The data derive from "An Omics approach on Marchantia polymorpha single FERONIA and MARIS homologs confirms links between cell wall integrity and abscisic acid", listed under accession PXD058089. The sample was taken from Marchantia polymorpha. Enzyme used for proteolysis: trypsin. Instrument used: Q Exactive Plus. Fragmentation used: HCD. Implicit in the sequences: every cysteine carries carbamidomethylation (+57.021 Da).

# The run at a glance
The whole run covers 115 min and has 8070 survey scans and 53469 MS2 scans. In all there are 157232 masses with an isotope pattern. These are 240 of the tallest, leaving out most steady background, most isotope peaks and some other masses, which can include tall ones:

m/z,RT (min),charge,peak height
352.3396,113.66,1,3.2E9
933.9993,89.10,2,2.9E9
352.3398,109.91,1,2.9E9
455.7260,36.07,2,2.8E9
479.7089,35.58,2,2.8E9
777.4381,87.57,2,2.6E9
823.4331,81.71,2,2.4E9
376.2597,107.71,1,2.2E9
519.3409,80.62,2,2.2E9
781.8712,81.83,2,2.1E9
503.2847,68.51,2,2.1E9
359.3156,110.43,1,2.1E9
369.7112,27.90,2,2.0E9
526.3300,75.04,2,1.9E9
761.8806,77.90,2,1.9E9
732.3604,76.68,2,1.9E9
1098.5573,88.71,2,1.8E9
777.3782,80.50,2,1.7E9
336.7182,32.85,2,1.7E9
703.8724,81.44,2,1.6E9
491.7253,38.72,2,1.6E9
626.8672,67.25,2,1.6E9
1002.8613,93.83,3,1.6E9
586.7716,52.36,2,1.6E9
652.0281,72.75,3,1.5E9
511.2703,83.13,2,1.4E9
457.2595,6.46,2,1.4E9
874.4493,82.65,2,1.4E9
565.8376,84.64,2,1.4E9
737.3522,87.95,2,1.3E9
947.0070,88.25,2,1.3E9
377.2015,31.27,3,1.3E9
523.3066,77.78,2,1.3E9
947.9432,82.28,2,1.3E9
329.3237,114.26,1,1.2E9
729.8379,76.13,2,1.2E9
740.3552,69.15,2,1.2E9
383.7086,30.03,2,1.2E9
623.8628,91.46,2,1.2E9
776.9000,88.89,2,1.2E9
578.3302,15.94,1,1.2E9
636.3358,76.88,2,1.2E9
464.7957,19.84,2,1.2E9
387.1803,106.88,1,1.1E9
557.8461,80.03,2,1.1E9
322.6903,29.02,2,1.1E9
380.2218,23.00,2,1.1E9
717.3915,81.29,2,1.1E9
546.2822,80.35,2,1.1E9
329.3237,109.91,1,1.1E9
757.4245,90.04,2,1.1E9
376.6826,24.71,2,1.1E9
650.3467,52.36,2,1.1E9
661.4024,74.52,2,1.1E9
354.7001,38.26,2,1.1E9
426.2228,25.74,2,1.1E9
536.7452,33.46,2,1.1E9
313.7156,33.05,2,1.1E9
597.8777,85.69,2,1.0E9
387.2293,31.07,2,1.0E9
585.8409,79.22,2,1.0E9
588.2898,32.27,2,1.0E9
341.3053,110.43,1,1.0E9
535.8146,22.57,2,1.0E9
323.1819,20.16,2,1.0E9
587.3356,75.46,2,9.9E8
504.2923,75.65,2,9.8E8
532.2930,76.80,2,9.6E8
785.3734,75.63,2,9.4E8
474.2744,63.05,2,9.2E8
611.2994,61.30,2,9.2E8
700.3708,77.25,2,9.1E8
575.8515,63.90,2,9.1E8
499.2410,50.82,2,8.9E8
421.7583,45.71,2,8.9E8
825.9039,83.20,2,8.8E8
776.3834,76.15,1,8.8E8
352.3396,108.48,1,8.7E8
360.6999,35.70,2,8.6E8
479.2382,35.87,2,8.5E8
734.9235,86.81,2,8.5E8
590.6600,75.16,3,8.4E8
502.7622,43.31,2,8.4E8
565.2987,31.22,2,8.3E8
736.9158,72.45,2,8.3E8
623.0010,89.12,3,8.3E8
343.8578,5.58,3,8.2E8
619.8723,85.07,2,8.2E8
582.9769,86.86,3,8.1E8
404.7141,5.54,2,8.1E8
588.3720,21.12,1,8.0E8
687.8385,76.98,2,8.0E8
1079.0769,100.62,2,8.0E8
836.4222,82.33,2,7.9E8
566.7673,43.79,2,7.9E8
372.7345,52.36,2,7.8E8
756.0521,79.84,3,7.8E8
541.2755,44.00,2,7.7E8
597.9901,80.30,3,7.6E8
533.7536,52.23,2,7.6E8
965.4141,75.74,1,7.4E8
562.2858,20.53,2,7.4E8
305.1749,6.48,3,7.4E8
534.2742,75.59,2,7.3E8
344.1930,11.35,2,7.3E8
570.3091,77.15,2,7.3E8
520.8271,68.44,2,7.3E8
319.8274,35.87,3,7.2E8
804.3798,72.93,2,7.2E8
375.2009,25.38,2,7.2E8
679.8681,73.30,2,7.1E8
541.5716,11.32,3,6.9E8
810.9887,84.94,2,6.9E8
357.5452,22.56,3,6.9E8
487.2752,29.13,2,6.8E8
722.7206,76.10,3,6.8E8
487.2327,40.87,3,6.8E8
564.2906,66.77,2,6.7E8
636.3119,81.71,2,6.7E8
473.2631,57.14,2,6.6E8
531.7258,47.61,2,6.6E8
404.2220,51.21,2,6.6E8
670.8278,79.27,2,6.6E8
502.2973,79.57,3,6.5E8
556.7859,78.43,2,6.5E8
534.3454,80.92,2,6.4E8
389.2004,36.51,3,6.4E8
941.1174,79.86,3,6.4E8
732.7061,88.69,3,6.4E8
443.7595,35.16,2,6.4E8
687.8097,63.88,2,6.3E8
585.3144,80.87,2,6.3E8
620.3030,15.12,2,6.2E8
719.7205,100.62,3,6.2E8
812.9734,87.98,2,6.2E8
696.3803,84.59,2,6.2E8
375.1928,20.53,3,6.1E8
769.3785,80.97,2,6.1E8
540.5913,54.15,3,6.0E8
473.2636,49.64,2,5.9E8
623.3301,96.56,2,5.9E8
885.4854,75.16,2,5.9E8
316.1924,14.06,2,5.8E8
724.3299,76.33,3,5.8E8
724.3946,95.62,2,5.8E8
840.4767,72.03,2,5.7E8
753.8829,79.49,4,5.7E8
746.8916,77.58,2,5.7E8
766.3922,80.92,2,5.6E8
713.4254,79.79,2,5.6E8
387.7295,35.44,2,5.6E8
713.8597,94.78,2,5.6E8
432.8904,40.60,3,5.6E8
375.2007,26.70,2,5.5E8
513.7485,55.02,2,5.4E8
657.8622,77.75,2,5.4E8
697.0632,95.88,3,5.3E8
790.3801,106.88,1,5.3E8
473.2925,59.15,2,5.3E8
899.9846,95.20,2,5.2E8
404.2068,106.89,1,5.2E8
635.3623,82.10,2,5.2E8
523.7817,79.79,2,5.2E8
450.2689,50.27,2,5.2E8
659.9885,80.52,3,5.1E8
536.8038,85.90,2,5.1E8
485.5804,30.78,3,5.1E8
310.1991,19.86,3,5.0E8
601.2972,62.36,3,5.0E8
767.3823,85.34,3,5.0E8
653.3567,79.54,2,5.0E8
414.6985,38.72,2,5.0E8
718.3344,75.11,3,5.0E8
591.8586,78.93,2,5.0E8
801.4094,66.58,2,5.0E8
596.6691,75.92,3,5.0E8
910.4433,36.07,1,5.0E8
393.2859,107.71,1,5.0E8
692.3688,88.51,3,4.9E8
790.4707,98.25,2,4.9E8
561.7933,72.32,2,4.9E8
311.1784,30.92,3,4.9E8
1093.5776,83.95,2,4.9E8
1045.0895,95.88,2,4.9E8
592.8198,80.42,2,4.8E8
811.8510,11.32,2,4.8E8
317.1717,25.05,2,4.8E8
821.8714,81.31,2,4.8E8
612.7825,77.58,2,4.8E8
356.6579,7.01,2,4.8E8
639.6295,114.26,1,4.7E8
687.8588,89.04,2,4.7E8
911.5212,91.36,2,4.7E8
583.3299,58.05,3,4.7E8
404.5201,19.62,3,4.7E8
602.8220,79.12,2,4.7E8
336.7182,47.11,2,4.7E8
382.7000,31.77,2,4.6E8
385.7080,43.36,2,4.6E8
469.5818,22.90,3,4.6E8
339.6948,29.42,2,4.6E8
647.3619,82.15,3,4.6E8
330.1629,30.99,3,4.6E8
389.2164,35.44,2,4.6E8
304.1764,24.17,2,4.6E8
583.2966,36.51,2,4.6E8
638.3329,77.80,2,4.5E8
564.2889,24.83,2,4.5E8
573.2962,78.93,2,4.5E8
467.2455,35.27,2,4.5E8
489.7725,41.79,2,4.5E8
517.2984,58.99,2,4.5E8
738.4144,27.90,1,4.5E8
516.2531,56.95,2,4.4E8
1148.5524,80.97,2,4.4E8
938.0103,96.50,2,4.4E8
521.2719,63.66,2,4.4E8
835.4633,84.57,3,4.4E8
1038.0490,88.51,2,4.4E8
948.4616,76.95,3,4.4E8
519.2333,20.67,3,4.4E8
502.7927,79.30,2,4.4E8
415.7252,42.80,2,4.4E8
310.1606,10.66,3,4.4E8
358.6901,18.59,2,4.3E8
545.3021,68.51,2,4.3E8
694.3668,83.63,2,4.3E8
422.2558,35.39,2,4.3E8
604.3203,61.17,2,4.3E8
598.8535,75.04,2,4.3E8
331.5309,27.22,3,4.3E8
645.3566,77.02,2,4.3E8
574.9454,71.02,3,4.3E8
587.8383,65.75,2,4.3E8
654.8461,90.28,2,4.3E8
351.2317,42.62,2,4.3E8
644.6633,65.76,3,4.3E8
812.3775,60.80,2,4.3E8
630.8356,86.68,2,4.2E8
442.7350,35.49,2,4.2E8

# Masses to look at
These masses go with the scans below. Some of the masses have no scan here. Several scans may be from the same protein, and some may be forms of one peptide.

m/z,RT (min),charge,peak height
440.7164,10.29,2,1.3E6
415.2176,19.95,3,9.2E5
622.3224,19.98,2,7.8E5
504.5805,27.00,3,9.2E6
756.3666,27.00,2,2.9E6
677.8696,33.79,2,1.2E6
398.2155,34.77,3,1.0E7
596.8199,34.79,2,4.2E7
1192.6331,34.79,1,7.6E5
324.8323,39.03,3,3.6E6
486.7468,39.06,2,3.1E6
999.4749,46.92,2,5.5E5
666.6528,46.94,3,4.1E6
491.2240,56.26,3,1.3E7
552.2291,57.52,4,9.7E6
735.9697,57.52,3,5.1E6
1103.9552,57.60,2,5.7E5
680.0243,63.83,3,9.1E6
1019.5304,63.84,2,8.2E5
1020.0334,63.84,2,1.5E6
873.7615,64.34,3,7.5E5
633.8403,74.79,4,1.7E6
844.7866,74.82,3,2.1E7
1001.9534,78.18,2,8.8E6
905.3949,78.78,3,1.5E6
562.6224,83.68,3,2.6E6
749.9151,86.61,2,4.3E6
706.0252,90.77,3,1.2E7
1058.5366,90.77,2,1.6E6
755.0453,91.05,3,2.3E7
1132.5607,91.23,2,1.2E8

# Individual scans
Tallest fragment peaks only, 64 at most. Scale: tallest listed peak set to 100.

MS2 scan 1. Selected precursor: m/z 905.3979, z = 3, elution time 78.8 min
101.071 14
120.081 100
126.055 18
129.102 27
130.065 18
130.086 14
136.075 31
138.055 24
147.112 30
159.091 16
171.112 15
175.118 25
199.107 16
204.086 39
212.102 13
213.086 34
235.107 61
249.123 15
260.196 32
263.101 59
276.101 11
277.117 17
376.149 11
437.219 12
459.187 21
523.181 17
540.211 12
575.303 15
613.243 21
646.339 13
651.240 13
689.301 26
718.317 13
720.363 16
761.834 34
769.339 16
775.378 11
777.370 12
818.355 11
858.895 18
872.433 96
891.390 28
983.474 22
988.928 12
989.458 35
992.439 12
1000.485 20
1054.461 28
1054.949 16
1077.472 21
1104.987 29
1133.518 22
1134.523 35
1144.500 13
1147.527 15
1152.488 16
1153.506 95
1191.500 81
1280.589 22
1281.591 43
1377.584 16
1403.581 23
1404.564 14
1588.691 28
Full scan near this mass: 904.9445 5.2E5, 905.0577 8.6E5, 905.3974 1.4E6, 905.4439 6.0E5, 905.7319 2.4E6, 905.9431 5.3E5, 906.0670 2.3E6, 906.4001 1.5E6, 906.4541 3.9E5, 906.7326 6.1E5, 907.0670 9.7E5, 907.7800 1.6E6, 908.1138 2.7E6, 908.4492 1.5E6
Sequence: FEIDRDDWNPDYM(ox)QPEAAEDIK picked at isotope +1
Confidence: very high, 99%
Marked peaks: immonium F (120.081) | y(8) (872.433) | b(9) (1191.500) | y(13)++ (761.834) | PD internal (213.086) | y(2) (260.196) | immonium Y (136.075) | y(1) (147.112) | y(18)++ (1104.987) | b(7) (891.390) | y(1)-H2O (129.102) | b(11) (1403.581) | y(9)-NH3 (983.474) | b(8) (1077.472) | PEAAED internal (613.243) | y(9) (1000.485) | PDYM(ox) internal (523.181) | b(2) (277.117) | immonium W (159.091) | a(2) (249.123) | y(5) (575.303) | y(10) (1147.527) | immonium Q (101.071) | y(1)-NH3 (130.086) | y(6) (646.339) | NP internal (212.102) | PDYM(ox)Q internal (651.240) | y(7) (775.378) | PDY internal (376.149) | M(ox)Q internal (276.101)

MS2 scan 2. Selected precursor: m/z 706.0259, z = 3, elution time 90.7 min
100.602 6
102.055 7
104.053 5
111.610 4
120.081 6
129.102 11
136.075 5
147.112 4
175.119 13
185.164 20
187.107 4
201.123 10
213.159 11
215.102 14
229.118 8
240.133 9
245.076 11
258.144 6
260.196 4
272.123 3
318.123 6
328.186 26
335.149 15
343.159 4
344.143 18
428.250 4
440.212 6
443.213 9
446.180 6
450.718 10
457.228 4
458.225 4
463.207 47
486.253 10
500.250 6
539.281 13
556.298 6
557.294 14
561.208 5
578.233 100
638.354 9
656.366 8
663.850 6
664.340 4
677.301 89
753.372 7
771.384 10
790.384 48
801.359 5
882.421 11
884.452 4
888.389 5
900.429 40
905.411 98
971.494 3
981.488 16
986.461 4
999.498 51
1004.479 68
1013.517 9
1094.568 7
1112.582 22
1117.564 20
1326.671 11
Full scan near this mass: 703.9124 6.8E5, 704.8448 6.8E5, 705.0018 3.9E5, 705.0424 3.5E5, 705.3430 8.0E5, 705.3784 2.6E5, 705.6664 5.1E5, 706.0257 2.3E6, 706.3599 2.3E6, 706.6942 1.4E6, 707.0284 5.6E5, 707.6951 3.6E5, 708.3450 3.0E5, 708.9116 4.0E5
Sequence: EKEAVVDEVIVDLVDQCR
Confidence: very high, 99%
Marked peaks: y(4) (578.233) | y(7) (905.411) | y(5) (677.301) | y(8) (1004.479) | b(9) (999.498) | y(6) (790.384) | y(3) (463.207) | b(8) (900.429) | IVD internal (328.186) | b(10) (1112.582) | VI-CO internal (185.164) | y(9) (1117.564) | VDE internal (344.143) | b(9)-H2O (981.488) | y(2) (335.149) | VD internal (215.102) | b(5) (557.294) | b(5)-H2O (539.281) | y(1) (175.119) | VI internal (213.159) | b(8)-H2O (882.421) | DE internal (245.076) | b(12) (1326.671) | EV-CO internal (201.123) | b(8)++ (450.718) | b(7) (771.384) | b(6)-H2O (638.354) | b(2)-H2O (240.133) | VVDE internal (443.213) | EV internal (229.118) | a(1) (102.055) | b(7)-H2O (753.372) | b(10)-H2O (1094.568) | y(3)-NH3 (446.180) | b(9)++ (500.250) | y(2)-NH3 (318.123) | b(4)-H2O (440.212) | b(2) (258.144) | y(7)-NH3 (888.389) | y(4)-NH3 (561.208) | VD-CO internal (187.107) | VDQ internal (343.159) | b(4) (458.225) | y(11)-H2O++ (664.340) | KEAV internal (428.250) | y(8)-H2O (986.461) | DEVI internal (457.228)

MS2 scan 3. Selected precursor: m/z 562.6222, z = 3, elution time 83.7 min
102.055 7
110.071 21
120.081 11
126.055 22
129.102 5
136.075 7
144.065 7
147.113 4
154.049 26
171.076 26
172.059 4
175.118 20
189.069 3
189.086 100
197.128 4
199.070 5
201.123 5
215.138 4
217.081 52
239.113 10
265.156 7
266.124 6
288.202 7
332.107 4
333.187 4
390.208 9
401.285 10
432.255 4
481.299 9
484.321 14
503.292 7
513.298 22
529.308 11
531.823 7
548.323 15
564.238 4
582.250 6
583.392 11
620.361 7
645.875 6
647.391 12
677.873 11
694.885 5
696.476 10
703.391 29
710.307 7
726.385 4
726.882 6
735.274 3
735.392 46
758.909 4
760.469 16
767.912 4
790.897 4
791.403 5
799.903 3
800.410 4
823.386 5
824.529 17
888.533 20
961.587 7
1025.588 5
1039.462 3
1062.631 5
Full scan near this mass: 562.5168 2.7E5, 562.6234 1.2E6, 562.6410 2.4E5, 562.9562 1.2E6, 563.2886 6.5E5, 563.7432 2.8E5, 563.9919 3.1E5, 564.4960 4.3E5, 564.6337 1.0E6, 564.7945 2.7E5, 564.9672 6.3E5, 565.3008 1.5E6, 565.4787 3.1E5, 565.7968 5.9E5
Sequence: SEDDLTHQLVM(ox)IIR
Confidence: very high, 99%
Marked peaks: a(2) (189.086) | b(2) (217.081) | y(12)++ (735.392) | y(12)-CH4SO++ (703.391) | y(8)++ (513.298) | immonium H (110.071) | y(1) (175.118) | y(7) (888.533) | y(7)-CH4SO (824.529) | y(6) (760.469) | y(4) (548.323) | y(4)-CH4SO (484.321) | y(5) (647.391) | y(11)++ (677.873) | y(5)-CH4SO (583.392) | y(6)-CH4SO (696.476) | TH internal (239.113) | y(3) (401.285) | y(8)-CH4SO++ (481.299) | y(8)-CH4SO (961.587) | y(2) (288.202) | immonium E (102.055) | y(10)++ (620.361) | y(12)-NH3++ (726.882) | y(11)-CH4SO++ (645.875) | HQ internal (266.124) | y(8) (1025.588) | b(2)-H2O (199.070) | y(13)-NH3++ (791.403) | y(9)-CH4SO (1062.631) | y(13)++ isotope (800.410) | y(12)-H2O++ (726.385) | b(3) (332.107) | y(13)-H2O++ (790.897) | y(13)-CH4SO++ (767.912) | LT internal (215.138) | LT-H2O internal (197.128) | y(13)++ (799.903) | b(9) (1039.462)

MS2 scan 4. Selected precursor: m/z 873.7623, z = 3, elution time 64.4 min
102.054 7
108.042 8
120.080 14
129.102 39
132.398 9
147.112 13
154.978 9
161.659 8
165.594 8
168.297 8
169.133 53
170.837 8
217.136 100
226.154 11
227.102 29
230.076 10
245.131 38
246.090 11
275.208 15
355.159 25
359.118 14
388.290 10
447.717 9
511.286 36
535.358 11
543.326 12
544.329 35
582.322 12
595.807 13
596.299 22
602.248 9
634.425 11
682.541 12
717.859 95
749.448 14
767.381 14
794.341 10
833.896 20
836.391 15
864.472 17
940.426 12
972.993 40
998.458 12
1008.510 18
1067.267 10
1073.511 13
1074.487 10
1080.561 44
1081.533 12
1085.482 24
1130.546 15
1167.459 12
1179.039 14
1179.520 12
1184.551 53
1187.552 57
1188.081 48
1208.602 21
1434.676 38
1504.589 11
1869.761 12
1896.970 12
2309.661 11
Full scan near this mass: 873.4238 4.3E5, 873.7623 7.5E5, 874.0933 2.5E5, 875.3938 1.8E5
Sequence: IMNDEAPKGEVPEQSEDDVFLKK picked at isotope +1
Confidence: very high, 99%
Marked peaks: a(2) (217.136) | y(12)++ (717.859) | y(21)++ (1187.552) | b(11) (1184.551) | y(9) (1080.561) | y(17)++ (972.993) | y(1)-H2O (129.102) | b(2) (245.131) | y(12) (1434.676) | PKGEV internal (511.286) | PE internal (227.102) | PEQ internal (355.159) | b(10) (1085.482) | y(10)-NH3++ (596.299) | y(10) (1208.602) | y(18)++ (1008.510) | y(7) (864.472) | y(2) (275.208) | y(20)++ (1130.546) | NDE internal (359.118) | immonium F (120.080) | y(13)++ (767.381) | y(6) (749.448) | y(21)-NH3++ (1179.039) | y(10)-H2O++ (595.807) | y(1) (147.112) | y(5) (634.425) | MN internal (246.090) | PK internal (226.154) | y(4) (535.358) | ND internal (230.076) | y(3) (388.290) | immonium E (102.054)

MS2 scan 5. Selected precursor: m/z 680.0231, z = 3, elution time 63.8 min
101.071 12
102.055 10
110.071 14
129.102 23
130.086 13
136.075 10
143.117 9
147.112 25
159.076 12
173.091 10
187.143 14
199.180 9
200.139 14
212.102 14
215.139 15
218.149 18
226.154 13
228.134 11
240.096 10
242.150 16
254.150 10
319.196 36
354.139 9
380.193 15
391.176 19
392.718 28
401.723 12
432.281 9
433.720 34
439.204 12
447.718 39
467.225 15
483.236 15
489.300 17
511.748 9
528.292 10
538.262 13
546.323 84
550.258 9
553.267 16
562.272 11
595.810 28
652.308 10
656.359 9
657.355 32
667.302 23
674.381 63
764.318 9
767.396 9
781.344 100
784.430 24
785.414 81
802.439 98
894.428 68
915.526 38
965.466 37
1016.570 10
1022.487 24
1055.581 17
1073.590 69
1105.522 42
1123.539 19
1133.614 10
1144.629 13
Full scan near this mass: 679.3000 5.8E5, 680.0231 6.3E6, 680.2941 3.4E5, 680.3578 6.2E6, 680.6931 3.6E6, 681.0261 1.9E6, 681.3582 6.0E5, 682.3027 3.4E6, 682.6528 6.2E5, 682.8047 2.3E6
Sequence: LEHSAENLAGTIQQGGLTAK
Confidence: very high, 99%
Marked peaks: b(7) (781.344) | y(8) (802.439) | y(6) (546.323) | y(8)-NH3 (785.414) | y(11) (1073.590) | b(8) (894.428) | y(7) (674.381) | b(11)-H2O (1105.522) | b(8)++ (447.718) | y(9) (915.526) | b(9) (965.466) | y(3) (319.196) | y(7)-NH3 (657.355) | y(8)-H2O++ (392.718) | y(1) (147.112) | b(10) (1022.487) | y(8)-H2O (784.430) | b(6) (667.302) | y(1)-H2O (129.102) | b(11) (1123.539) | b(7)++ (391.176) | y(2) (218.149) | y(5) (489.300) | y(11)-H2O (1055.581) | b(11)-H2O++ (553.267) | IQ internal (242.150) | b(9)++ (483.236) | b(4) (467.225) | b(3) (380.193) | a(2) (215.139) | immonium H (110.071) | y(2)-H2O (200.139) | y(1)-NH3 (130.086) | y(12) (1144.629) | b(5) (538.262) | y(8)++ (401.723) | SA internal (159.076) | b(8)-NH3++ (439.204) | immonium Q (101.071) | NL internal (228.134) | b(11)++ (562.272) | y(11)-H2O++ (528.292) | immonium E (102.055) | y(10) (1016.570) | TA internal (173.091) | b(10)++ (511.748) | y(4) (432.281) | EHS internal (354.139) | b(7)-NH3 (764.318)

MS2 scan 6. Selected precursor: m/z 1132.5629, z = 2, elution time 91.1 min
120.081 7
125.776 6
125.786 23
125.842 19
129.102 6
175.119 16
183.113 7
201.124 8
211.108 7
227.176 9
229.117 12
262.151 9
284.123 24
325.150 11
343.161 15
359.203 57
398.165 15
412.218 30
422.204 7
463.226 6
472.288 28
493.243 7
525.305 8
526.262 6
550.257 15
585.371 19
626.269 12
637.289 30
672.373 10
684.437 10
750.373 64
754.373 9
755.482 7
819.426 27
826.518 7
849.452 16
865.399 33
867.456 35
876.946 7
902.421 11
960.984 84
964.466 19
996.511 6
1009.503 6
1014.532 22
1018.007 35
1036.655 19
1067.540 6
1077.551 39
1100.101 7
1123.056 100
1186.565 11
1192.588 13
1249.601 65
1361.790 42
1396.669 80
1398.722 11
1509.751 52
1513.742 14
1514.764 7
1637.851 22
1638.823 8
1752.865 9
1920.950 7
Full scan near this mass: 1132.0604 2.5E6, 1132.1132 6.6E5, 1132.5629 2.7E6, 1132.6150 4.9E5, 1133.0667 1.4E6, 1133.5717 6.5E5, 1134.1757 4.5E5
Sequence: EVNPADKLFGDLVDLSSSNSR picked at isotope +1
Confidence: very high, 99%
Marked peaks: precursor-H2O++ (1123.056) | y(18)++ (960.984) | y(13) (1396.669) | y(12) (1249.601) | y(7) (750.373) | y(14) (1509.751) | y(10) (1077.551) | y(19)++ (1018.007) | b(8) (867.456) | y(8) (865.399) | PADK internal (412.218) | y(6) (637.289) | y(15)++ (819.426) | PAD internal (284.123) | b(9) (1014.532) | y(15) (1637.851) | y(9) (964.466) | y(1) (175.119) | b(8)-H2O (849.452) | b(3) (343.161) | NPAD internal (398.165) | y(5) (550.257) | b(14) (1513.742) | y(11) (1192.588) | b(2) (229.117) | b(11) (1186.565) | b(3)-H2O (325.150) | b(13) (1398.722) | PADKLF internal (672.373) | y(16) (1752.865) | b(7) (754.373) | y(2) (262.151) | a(2) (201.124) | PADKL internal (525.305) | immonium F (120.081) | b(2)-H2O (211.108) | b(4)-H2O (422.204) | b(5)-H2O (493.243) | y(18) (1920.950) | y(16)++ (876.946) | y(4) (463.226) | b(9)-H2O (996.511) | y(20)++ (1067.540)

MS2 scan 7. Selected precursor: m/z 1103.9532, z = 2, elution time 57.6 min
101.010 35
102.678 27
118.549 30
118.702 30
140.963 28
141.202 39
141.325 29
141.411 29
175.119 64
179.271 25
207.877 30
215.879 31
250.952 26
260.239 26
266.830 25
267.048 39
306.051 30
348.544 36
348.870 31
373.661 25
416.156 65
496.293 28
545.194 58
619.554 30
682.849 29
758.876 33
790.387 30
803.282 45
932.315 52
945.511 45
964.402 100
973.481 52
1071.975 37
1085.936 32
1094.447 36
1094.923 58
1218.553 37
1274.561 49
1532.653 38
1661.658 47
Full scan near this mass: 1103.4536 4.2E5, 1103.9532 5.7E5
Sequence: YDHEEEEGEDDFSQLAHR picked at isotope +1
Confidence: very high, 99%
Marked peaks: y(16)++ (964.402) | b(3) (416.156) | y(1) (175.119) | precursor-NH3++ (1094.923) | b(4) (545.194) | b(7) (932.315) | y(8) (973.481) | y(11) (1274.561) | b(6) (803.282) | y(13) (1532.653) | precursor-H2O++ (1094.447) | y(4) (496.293)

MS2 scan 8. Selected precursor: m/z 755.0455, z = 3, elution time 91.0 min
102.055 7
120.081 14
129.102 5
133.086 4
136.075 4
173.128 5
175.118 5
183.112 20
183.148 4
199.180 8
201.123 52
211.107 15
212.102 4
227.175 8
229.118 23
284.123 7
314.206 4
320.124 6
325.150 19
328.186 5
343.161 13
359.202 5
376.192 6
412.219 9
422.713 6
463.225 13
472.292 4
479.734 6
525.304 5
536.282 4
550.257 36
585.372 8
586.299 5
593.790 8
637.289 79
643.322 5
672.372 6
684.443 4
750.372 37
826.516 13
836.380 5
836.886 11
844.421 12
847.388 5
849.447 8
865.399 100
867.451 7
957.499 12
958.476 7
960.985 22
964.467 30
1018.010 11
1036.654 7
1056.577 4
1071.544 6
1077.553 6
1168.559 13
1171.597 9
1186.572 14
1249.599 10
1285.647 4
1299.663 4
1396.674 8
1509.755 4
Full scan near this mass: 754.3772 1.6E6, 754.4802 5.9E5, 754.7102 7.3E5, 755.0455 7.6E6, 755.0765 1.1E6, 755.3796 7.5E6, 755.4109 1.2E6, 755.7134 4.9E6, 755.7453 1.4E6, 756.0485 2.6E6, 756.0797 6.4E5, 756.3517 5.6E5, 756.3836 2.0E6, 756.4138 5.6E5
Sequence: EVNPADKLFGDLVDLSSSNSR
Confidence: very high, 99%
Marked peaks: y(8) (865.399) | y(6) (637.289) | a(2) (201.123) | y(7) (750.372) | y(5) (550.257) | y(9) (964.467) | b(2) (229.118) | y(18)++ (960.985) | b(3)-H2O (325.150) | b(2)-H2O (211.107) | immonium F (120.081) | b(11) (1186.572) | b(11)-H2O (1168.559) | b(3) (343.161) | y(4) (463.225) | y(19)++ (1018.010) | y(12) (1249.599) | PADK internal (412.219) | b(11)++ (593.790) | y(13) (1396.674) | b(8)-H2O (849.447) | a(1) (102.055) | b(8) (867.451) | PAD internal (284.123) | PADKLF internal (672.372) | FGD internal (320.124) | b(10) (1071.544) | y(3) (376.192) | y(10) (1077.553) | y(8)-H2O (847.388) | y(1) (175.118) | PADKL internal (525.304) | DLV internal (328.186) | NP internal (212.102) | b(12) (1299.663) | y(14) (1509.755) | b(10)++ (536.282)

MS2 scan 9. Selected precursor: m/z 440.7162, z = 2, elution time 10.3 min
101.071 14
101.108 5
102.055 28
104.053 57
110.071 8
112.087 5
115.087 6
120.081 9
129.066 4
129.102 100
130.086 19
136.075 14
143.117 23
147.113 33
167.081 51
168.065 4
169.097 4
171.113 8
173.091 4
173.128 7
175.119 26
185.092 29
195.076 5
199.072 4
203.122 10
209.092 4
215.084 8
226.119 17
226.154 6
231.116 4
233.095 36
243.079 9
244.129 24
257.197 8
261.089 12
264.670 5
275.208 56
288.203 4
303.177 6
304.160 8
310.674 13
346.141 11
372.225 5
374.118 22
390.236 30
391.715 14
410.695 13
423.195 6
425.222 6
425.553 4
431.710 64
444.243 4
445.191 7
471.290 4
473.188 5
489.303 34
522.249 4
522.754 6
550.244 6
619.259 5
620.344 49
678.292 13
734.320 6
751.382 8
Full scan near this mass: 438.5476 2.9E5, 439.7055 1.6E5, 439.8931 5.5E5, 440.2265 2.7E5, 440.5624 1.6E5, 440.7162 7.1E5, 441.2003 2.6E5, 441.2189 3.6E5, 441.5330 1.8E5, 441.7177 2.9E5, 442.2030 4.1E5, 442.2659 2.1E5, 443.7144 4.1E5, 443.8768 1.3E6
Sequence: EMMVDKK
Confidence: very high, 99%
Marked peaks: y(1)-H2O (129.102) | precursor-H2O++ (431.710) | immonium M (104.053) | y(2) (275.208) | y(5) (620.344) | a(2) (233.095) | y(4) (489.303) | y(1) (147.113) | y(3) (390.236) | a(1) (102.055) | DK internal (244.129) | b(3)-H2O (374.118) | y(1)-NH3 (130.086) | y(5)++ (310.674) | b(2) (261.089) | MVD internal (346.141) | MV-CO internal (203.122) | b(2)-H2O (243.079) | y(6) (751.382) | y(2)-H2O (257.197) | b(6) (734.320) | b(4)-H2O (473.188) | y(3)-H2O (372.225) | immonium K (101.108) | MV internal (231.116) | y(4)-H2O (471.290)

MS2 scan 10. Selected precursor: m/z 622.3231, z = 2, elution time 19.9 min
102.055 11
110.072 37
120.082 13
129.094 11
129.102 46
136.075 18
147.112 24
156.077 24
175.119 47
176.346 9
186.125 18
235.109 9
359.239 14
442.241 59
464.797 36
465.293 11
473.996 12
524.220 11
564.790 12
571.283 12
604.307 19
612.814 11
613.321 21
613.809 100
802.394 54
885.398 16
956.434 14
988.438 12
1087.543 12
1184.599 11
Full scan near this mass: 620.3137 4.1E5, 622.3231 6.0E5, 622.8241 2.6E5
Sequence: RVADEQGEALR
Confidence: very high, 99%
Marked peaks: precursor-NH3++ (613.809) | b(4) (442.241) | y(7) (802.394) | y(1) (175.119) | precursor-H2O++ (613.321) | b(8) (885.398) | b(9) (956.434) | y(3) (359.239) | y(10) (1087.543) | b(5) (571.283) | immonium E (102.055)

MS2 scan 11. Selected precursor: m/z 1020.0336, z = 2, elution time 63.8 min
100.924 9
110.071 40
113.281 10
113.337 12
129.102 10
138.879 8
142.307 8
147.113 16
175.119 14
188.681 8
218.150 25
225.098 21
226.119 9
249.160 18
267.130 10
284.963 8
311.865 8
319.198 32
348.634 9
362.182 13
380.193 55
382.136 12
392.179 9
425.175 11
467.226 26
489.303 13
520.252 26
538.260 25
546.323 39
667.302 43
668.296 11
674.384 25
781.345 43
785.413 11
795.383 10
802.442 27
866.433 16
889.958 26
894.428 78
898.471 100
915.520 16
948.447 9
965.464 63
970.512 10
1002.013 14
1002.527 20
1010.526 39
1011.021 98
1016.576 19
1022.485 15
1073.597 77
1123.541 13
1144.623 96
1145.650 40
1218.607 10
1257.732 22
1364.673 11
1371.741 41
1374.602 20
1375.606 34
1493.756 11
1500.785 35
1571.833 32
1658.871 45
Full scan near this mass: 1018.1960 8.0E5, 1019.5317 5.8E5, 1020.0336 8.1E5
Sequence: LEHSAENLAGTIQQGGLTAK picked at isotope +1
Confidence: very high, 99%
Marked peaks: y(18)++ (898.471) | precursor-NH3++ (1011.021) | y(12) (1144.623) | b(8) (894.428) | y(11) (1073.597) | b(9) (965.464) | b(3) (380.193) | y(17) (1658.871) | b(6) (667.302) | b(7) (781.345) | y(14) (1371.741) | immonium H (110.071) | y(6) (546.323) | precursor-H2O++ (1010.526) | y(15) (1500.785) | y(3) (319.198) | y(16) (1571.833) | y(8) (802.442) | b(4) (467.226) | b(5)-H2O (520.252) | y(18)-NH3++ (889.958) | b(5) (538.260) | y(2) (218.150) | y(7) (674.384) | y(13) (1257.732) | HS internal (225.098) | y(10) (1016.576) | y(9) (915.520) | a(8) (866.433) | y(1) (147.113) | b(10) (1022.485) | y(5) (489.303) | b(11) (1123.541) | b(3)-H2O (362.182) | EHSA internal (425.175) | b(13) (1364.673) | y(8)-NH3 (785.413) | b(12)-H2O (1218.607) | y(1)-H2O (129.102) | b(16)-NH3++ (795.383) | b(9)-NH3 (948.447)

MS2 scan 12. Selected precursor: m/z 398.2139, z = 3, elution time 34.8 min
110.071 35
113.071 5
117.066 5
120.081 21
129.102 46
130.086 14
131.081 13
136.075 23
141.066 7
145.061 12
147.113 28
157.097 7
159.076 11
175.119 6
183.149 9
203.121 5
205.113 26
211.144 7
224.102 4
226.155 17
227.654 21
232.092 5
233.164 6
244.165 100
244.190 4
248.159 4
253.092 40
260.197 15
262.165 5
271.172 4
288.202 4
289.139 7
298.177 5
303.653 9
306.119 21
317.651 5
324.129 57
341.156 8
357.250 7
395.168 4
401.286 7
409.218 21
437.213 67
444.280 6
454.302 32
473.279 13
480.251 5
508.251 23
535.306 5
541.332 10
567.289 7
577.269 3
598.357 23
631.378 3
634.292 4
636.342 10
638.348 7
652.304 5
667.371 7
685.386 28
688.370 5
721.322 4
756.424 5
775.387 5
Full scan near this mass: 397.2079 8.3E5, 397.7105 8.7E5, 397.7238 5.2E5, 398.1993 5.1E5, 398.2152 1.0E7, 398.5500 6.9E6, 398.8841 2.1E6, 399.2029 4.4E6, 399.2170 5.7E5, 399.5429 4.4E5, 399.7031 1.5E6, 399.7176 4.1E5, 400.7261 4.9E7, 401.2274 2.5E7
Sequence: HDAIASGSPLPK
Confidence: very high, 99%
Marked peaks: y(2) (244.165) | b(4) (437.213) | b(3) (324.129) | y(1)-H2O (129.102) | b(2) (253.092) | immonium H (110.071) | y(4) (454.302) | y(1) (147.113) | y(7) (685.386) | b(5) (508.251) | y(6) (598.357) | b(3)-H2O (306.119) | a(4) (409.218) | y(4)++ (227.654) | y(2)-H2O (226.155) | y(1)-NH3 (130.086) | AS-CO internal (131.081) | SG internal (145.061) | AS internal (159.076) | y(5) (541.332) | PL-CO internal (183.149) | PL internal (211.144) | y(7)-H2O (667.371) | y(3) (357.250) | b(6)-H2O++ (289.139) | AS-H2O internal (141.066) | SG-CO internal (117.066) | b(7)-H2O++ (317.651) | SGS internal (232.092) | b(7) (652.304) | y(5)-H2O++ (262.165) | y(8) (756.424) | SPL internal (298.177) | b(8)-H2O (721.322) | y(5)++ (271.172) | b(7)-H2O (634.292) | b(6)-H2O (577.269)

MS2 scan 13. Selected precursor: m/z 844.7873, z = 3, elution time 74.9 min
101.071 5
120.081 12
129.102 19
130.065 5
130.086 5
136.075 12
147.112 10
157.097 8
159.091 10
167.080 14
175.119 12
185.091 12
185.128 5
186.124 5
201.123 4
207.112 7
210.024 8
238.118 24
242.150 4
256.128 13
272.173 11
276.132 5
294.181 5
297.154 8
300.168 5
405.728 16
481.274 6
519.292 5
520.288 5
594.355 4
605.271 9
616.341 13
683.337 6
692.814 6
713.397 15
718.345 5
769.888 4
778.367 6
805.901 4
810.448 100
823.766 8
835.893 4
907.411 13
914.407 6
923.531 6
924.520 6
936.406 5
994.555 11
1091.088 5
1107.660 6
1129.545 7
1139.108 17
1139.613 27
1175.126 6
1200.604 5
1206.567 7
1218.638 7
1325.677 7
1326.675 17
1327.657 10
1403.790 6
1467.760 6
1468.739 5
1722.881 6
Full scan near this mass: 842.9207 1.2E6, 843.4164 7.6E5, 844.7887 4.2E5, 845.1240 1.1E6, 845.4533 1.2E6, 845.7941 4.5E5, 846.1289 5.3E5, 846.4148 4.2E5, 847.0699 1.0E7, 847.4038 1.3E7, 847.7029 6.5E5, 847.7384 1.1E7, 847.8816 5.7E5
Sequence: PSAPSSSAQTSKPAQLALPPPPQFK
Confidence: very high, 99%
Marked peaks: y(7) (810.448) | y(22)++ isotope (1139.613) | b(3)-H2O (238.118) | y(1)-H2O (129.102) | y(22)++ (1139.108) | y(7)++ (405.728) | y(6) (713.397) | b(2)-H2O (167.080) | y(5) (616.341) | b(3) (256.128) | b(2) (185.091) | immonium F (120.081) | y(9) (994.555) | y(1) (147.112) | a(2) (157.097) | PAQ internal (297.154) | b(12) (1129.545) | y(13) (1403.790) | y(10) (1107.660) | PAQLA internal (481.274) | y(8) (923.531) | b(18) (1722.881) | b(10) (914.407) | y(17)++ (924.520) | y(1)-NH3 (130.086) | y(5)-NH3++ (300.168) | immonium Q (101.071) | LA internal (185.128) | y(2) (294.181) | QF internal (276.132) | y(4) (519.292) | b(16)++ (769.888) | PAQLAL internal (594.355) | QL internal (242.150)

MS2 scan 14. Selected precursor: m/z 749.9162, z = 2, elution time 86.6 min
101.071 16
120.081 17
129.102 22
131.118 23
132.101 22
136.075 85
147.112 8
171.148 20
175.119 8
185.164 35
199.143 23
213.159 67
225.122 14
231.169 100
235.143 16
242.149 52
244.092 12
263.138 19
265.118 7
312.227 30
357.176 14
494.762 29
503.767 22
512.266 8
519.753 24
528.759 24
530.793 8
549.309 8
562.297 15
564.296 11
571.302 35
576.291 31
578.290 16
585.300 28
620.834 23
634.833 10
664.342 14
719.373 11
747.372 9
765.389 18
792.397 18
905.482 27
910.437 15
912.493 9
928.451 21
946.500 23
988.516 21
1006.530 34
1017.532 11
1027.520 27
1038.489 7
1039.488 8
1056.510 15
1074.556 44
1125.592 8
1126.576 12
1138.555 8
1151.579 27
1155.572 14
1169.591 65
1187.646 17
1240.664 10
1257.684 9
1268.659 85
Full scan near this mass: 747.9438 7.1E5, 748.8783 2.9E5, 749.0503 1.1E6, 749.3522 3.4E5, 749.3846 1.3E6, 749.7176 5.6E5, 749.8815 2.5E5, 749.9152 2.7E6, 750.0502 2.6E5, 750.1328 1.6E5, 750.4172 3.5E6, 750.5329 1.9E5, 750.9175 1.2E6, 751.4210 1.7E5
Sequence: IQDGLQHLTYVVL
Confidence: very high, 98%
Marked peaks: y(2) (231.169) | immonium Y (136.075) | b(11) (1268.659) | y(2)-H2O (213.159) | b(10) (1169.591) | b(2) (242.149) | b(9) (1006.530) | b(10)-H2O++ (576.291) | y(3)-H2O (312.227) | b(9)-H2O++ (494.762) | b(10)++ (585.300) | b(10)-H2O (1151.579) | b(8) (905.482) | y(11)-NH3++ (620.834) | VV internal (199.143) | b(9)++ (503.767) | y(1) (132.101) | b(9)-H2O (988.516) | VV-CO internal (171.148) | YV internal (263.138) | b(7) (792.397) | immonium Q (101.071) | YV-CO internal (235.143) | b(3) (357.176) | b(2)-NH3 (225.122) | QD internal (244.092) | y(11)-NH3 (1240.664) | b(11)++ (634.833) | y(11) (1257.684) | TY internal (265.118)

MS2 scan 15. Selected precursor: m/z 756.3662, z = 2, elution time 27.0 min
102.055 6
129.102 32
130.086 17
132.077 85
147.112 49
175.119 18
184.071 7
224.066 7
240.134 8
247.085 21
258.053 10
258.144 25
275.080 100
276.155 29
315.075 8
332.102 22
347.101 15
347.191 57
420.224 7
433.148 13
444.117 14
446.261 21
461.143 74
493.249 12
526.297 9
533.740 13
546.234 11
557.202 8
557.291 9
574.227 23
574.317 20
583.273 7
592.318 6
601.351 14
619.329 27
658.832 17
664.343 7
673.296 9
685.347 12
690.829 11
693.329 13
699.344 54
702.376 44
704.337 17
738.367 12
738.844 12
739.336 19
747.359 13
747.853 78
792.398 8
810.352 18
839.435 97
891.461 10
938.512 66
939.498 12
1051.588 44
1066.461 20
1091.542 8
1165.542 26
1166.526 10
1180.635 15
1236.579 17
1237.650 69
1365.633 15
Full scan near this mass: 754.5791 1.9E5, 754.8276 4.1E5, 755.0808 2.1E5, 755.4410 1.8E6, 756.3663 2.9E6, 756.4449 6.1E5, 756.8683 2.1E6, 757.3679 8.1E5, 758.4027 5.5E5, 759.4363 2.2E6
Sequence: NCGEIVHQQVAEK
Confidence: very high, 99%
Marked peaks: b(2) (275.080) | y(7) (839.435) | precursor-NH3++ (747.853) | b(4) (461.143) | y(11) (1237.650) | y(8) (938.512) | y(3) (347.191) | y(12)++ (699.344) | y(1) (147.112) | y(6) (702.376) | y(9) (1051.588) | y(1)-H2O (129.102) | y(2) (276.155) | y(11)++ (619.329) | b(10) (1165.542) | y(2)-H2O (258.144) | b(5) (574.227) | b(3) (332.102) | a(2) (247.085) | y(4) (446.261) | b(9) (1066.461) | y(5) (574.317) | b(7) (810.352) | y(1)-NH3 (130.086) | b(11) (1236.579) | CGE internal (347.101) | y(10) (1180.635) | b(4)-NH3 (444.117) | a(4) (433.148) | precursor-H2O++ (747.359) | b(9)++ (533.740) | VHQQ internal (493.249) | y(6)-NH3 (685.347) | a(5) (546.234) | y(12)-NH3++ (690.829) | b(2)-NH3 (258.053) | y(9)++ (526.297) | b(6) (673.296) | y(5)-NH3 (557.291) | b(5)-NH3 (557.202) | b(3)-NH3 (315.075) | b(10)++ (583.273) | y(7)++ (420.224) | immonium E (102.055)

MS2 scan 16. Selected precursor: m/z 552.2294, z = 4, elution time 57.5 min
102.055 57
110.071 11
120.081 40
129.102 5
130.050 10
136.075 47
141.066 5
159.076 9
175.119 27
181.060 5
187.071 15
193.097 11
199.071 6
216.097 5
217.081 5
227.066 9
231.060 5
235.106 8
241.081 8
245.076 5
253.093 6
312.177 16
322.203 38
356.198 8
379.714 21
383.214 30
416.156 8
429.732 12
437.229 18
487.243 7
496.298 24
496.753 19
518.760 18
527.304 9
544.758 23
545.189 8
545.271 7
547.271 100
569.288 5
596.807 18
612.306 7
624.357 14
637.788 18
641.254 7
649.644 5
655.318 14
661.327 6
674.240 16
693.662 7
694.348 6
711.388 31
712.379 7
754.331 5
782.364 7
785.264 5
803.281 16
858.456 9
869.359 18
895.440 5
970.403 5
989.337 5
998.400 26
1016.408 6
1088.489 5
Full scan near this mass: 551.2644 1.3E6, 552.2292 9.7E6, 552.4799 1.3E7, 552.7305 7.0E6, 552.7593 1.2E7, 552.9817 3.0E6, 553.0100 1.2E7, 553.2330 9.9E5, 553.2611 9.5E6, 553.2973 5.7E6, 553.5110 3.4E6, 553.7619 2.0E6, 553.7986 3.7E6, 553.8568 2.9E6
Sequence: YDHEEEEGEDDFSQLAHR
Confidence: very high, 99%
Marked peaks: immonium E (102.055) | immonium Y (136.075) | immonium F (120.081) | y(6) (711.388) | y(3) (383.214) | y(1) (175.119) | y(4) (496.298) | y(9)++ (544.758) | y(11)++ (637.788) | y(2) (312.177) | b(6) (803.281) | b(5) (674.240) | EG internal (187.071) | y(5) (624.357) | y(7)++ (429.732) | immonium H (110.071) | y(7) (858.456) | EG-CO internal (159.076) | ED-H2O internal (227.066) | b(3) (416.156) | FS internal (235.106) | y(6)++ (356.198) | y(8)++ (487.243) | DH internal (253.093) | b(8) (989.337) | ED internal (245.076) | SQ internal (216.097) | DD internal (231.060) | b(6)-H2O (785.264) | ED-CO internal (217.081)

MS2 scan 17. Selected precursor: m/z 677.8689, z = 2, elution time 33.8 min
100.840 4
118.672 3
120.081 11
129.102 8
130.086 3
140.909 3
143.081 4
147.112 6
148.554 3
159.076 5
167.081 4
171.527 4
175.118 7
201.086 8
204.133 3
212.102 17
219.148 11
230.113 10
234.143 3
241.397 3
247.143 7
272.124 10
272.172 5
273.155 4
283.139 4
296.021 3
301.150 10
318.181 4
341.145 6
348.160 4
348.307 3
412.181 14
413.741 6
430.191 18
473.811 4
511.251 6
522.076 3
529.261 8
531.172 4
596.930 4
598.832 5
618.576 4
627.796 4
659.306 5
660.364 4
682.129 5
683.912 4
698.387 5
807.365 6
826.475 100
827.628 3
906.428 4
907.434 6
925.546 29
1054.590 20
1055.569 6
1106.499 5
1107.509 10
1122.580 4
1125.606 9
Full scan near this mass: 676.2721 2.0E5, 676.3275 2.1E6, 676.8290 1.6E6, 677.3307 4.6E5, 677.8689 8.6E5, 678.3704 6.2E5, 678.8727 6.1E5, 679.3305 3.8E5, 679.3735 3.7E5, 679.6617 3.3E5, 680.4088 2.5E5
Sequence: ASAAEVPERPLSK
Confidence: very high, 99%
Marked peaks: y(7) (826.475) | y(8) (925.546) | y(9) (1054.590) | b(5) (430.191) | b(3)-H2O (212.102) | b(5)-H2O (412.181) | b(3) (230.113) | AAE internal (272.124) | b(4) (301.150) | y(1)-H2O (129.102) | AE internal (201.086) | b(6) (529.261) | b(6)-H2O (511.251) | y(1) (147.112) | y(7)++ (413.741) | y(11)++ (598.832) | b(2) (159.076) | a(4) (273.155) | AA internal (143.081) | b(4)-H2O (283.139) | y(2) (234.143) | y(1)-NH3 (130.086)

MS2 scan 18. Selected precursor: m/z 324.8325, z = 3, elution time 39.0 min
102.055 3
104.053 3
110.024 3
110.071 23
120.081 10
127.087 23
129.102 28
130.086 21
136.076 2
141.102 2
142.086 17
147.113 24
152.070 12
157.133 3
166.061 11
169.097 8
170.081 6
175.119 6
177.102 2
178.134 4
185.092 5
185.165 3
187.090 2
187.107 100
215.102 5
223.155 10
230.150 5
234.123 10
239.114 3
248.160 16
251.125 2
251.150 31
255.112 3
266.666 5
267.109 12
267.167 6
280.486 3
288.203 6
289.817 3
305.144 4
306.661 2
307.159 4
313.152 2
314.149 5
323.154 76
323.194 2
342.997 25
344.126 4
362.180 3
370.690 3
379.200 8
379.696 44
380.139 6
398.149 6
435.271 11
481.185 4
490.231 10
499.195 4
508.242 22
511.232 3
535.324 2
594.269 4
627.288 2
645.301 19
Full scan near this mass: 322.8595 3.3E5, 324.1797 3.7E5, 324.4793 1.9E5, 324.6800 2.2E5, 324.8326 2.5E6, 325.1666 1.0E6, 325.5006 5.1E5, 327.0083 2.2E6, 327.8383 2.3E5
Sequence: DVLHEMTK
Confidence: very high, 99%
Marked peaks: a(2) (187.107) | y(5)++ (323.154) | y(6)++ (379.696) | LH internal (251.150) | y(1)-H2O (129.102) | y(1) (147.113) | immonium H (110.071) | y(4) (508.242) | y(1)-NH3 (130.086) | y(5) (645.301) | y(2) (248.160) | HE internal (267.109) | LH-CO internal (223.155) | y(4)-H2O (490.231) | y(3) (379.200) | HEM-H2O internal (380.139) | HEM internal (398.149) | y(2)-H2O (230.150) | y(5)-H2O++ (314.149) | b(2) (215.102) | HEMT internal (499.195) | immonium E (102.055) | y(6)-H2O++ (370.690) | HE-CO internal (239.114) | immonium M (104.053) | LHEM internal (511.232) | y(5)-H2O (627.288)

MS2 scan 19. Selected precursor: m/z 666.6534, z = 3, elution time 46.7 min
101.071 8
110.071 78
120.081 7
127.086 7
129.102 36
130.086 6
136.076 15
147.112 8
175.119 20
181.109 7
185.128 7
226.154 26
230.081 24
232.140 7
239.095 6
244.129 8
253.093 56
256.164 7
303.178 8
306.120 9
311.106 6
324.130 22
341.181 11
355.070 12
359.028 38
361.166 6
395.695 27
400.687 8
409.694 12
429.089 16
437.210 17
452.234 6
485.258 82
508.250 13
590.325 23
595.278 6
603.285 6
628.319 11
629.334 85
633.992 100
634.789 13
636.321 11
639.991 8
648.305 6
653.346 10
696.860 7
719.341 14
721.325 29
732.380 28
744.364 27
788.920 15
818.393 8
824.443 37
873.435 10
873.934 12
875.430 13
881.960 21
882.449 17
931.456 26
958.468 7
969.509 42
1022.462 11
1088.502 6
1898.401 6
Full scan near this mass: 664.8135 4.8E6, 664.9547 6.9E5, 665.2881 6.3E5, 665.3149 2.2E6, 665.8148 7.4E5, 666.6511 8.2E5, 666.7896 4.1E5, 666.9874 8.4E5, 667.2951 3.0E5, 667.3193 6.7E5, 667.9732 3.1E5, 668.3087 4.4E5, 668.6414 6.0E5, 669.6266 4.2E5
Relative to scan 12, this peptide measures about 805.32 Da heavier. Shared peaks include that scan's b(2), b(3), b(4) and b(5).
Sequence: HDAIASGS(ph)PLPKDPTQAGR
Confidence: high, 95%
Marked peaks: precursor-H3PO4+++ (633.992) | y(6) (629.334) | y(9)++ (485.258) | immonium H (110.071) | b(2) (253.093) | y(9) (969.509) | y(17)-H3PO4++ (824.443) | b(8)-H3PO4 (721.325) | y(15)-H3PO4++ (732.380) | y(7) (744.364) | b(10)-H3PO4 (931.456) | PK internal (226.154) | y(11)++ (590.325) | b(3) (324.130) | y(18)-H3PO4++ (881.960) | y(1) (175.119) | b(4) (437.210) | y(16)-H3PO4++ (788.920) | b(5) (508.250) | y(17)++ isotope (873.934) | b(9)-H3PO4++ (409.694) | PKD internal (341.181) | b(13)-H3PO4++ (636.321) | y(13)-H3PO4++ (653.346) | y(17)++ (873.435) | b(3)-H2O (306.120) | y(3) (303.178) | KD internal (244.129) | immonium Q (101.071) | y(14)-H3PO4++ (696.860) | AIA internal (256.164) | y(2) (232.140) | AI internal (185.128) | b(8)-H3PO4++ (361.166) | b(6) (595.278)

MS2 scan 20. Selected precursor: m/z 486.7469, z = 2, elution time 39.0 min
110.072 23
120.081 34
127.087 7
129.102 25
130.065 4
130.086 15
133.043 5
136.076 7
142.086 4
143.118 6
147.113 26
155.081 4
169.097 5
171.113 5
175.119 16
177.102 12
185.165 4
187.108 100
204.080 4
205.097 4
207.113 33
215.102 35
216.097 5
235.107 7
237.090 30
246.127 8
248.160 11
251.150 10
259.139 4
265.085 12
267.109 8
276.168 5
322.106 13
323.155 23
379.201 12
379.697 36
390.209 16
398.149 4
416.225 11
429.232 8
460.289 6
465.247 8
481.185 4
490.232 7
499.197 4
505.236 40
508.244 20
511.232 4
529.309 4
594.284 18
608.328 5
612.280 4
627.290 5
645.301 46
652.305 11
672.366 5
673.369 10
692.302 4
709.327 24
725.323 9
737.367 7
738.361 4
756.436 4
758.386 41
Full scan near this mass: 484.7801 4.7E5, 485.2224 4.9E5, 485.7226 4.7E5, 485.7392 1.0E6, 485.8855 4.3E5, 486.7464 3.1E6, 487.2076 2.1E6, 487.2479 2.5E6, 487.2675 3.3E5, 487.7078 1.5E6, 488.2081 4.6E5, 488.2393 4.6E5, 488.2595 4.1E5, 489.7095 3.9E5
The same neutral mass as scan 18, in a different charge state and at about the same time. The peaks in common include that scan's b(2), y(1), y(2), y(3), y(4), y(5), y(5)++ and y(6)++.
Sequence: DVLHEMTK
Confidence: very high, 99%
Marked peaks: a(2) (187.108) | y(5) (645.301) | y(6) (758.386) | y(6)++ (379.697) | b(2) (215.102) | y(1) (147.113) | y(1)-H2O (129.102) | y(5)++ (323.155) | immonium H (110.072) | y(4) (508.244) | b(5) (594.284) | y(1)-NH3 (130.086) | y(3) (379.201) | y(2) (248.160) | LH internal (251.150) | b(6) (725.323) | b(4) (465.247) | HE internal (267.109) | y(7)++ (429.232) | y(4)-H2O (490.232) | y(5)-H2O (627.290) | HEMT internal (499.197) | LHEM internal (511.232) | HEM internal (398.149)

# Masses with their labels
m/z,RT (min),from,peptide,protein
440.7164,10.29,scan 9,EMMVDKK,DNA-directed RNA polymerase subunit (A0A176VLP6)
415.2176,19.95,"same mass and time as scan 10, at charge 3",RVADEQGEALR,DUF7798 domain-containing protein (A0A176WKM9)
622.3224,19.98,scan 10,RVADEQGEALR,DUF7798 domain-containing protein (A0A176WKM9)
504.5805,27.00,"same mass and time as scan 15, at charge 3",NCGEIVHQQVAEK,VHS domain-containing protein (A0A176WGY4)
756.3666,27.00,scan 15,NCGEIVHQQVAEK,VHS domain-containing protein (A0A176WGY4)
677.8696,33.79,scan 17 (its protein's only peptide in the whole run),ASAAEVPERPLSK,DUF4408 domain-containing protein (A0AAF6ATF8) (rests on one peptide)
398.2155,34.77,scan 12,HDAIASGSPLPK,VHS domain-containing protein (A0A176WGY4)
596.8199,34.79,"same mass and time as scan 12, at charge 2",HDAIASGSPLPK,VHS domain-containing protein (A0A176WGY4)
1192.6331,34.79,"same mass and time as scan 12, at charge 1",HDAIASGSPLPK,VHS domain-containing protein (A0A176WGY4)
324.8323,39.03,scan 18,DVLHEMTK,VHS domain-containing protein (A0A176WGY4)
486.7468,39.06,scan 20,DVLHEMTK,VHS domain-containing protein (A0A176WGY4)
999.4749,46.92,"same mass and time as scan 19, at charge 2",HDAIASGS(ph)PLPKDPTQAGR,VHS domain-containing protein (A0A176WGY4)
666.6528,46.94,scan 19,HDAIASGS(ph)PLPKDPTQAGR,VHS domain-containing protein (A0A176WGY4)
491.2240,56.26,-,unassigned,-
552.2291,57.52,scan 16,YDHEEEEGEDDFSQLAHR,VHS domain-containing protein (A0A176WGY4)
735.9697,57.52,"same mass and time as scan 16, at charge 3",YDHEEEEGEDDFSQLAHR,VHS domain-containing protein (A0A176WGY4)
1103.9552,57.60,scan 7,YDHEEEEGEDDFSQLAHR picked at isotope +1,VHS domain-containing protein (A0A176WGY4)
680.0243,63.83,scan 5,LEHSAENLAGTIQQGGLTAK,DUF7798 domain-containing protein (A0A176WKM9)
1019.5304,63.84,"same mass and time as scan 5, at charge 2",LEHSAENLAGTIQQGGLTAK,DUF7798 domain-containing protein (A0A176WKM9)
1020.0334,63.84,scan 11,LEHSAENLAGTIQQGGLTAK picked at isotope +1,DUF7798 domain-containing protein (A0A176WKM9)
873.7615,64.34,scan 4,IMNDEAPKGEVPEQSEDDVFLKK picked at isotope +1,DNA-directed RNA polymerase subunit (A0A176VLP6)
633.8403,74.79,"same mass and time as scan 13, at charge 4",PSAPSSSAQTSKPAQLALPPPPQFK,VHS domain-containing protein (A0A176WGY4)
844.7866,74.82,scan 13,PSAPSSSAQTSKPAQLALPPPPQFK,VHS domain-containing protein (A0A176WGY4)
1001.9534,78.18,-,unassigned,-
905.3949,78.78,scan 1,FEIDRDDWNPDYM(ox)QPEAAEDIK picked at isotope +1,DNA-directed RNA polymerase subunit (A0A176VLP6)
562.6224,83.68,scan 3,SEDDLTHQLVM(ox)IIR,DNA-directed RNA polymerase subunit (A0A176VLP6)
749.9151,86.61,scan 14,IQDGLQHLTYVVL,DUF7798 domain-containing protein (A0A176WKM9)
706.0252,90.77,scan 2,EKEAVVDEVIVDLVDQCR,VHS domain-containing protein (A0A176WGY4)
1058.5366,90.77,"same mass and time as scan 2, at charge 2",EKEAVVDEVIVDLVDQCR,VHS domain-containing protein (A0A176WGY4)
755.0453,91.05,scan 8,EVNPADKLFGDLVDLSSSNSR,VHS domain-containing protein (A0A176WGY4)
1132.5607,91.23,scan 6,EVNPADKLFGDLVDLSSSNSR picked at isotope +1,VHS domain-containing protein (A0A176WGY4)

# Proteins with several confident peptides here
- Scans 1, 3, 4 and 9: 4 peptides of DNA-directed RNA polymerase subunit (AXG93_3833s1200, A0A176VLP6). These scans cover residues 303-316, 952-973, 1252-1258 and 1294-1316 of its 1838 residues.
- Scans 2, 6, 7, 8, 12, 13, 15, 16, 18, 19 and 20: 8 peptides of VHS domain-containing protein (AXG93_1276s1050, A0A176WGY4). These scans cover residues 70-90, 217-234, 270-288, 290-307, 314-338 and 632-652 of its 668 residues.
- Scans 5, 10, 11 and 14: 3 peptides of DUF7798 domain-containing protein (AXG93_2651s1210, A0A176WKM9). These scans cover residues 169-188, 469-479 and 510-522 of its 528 residues.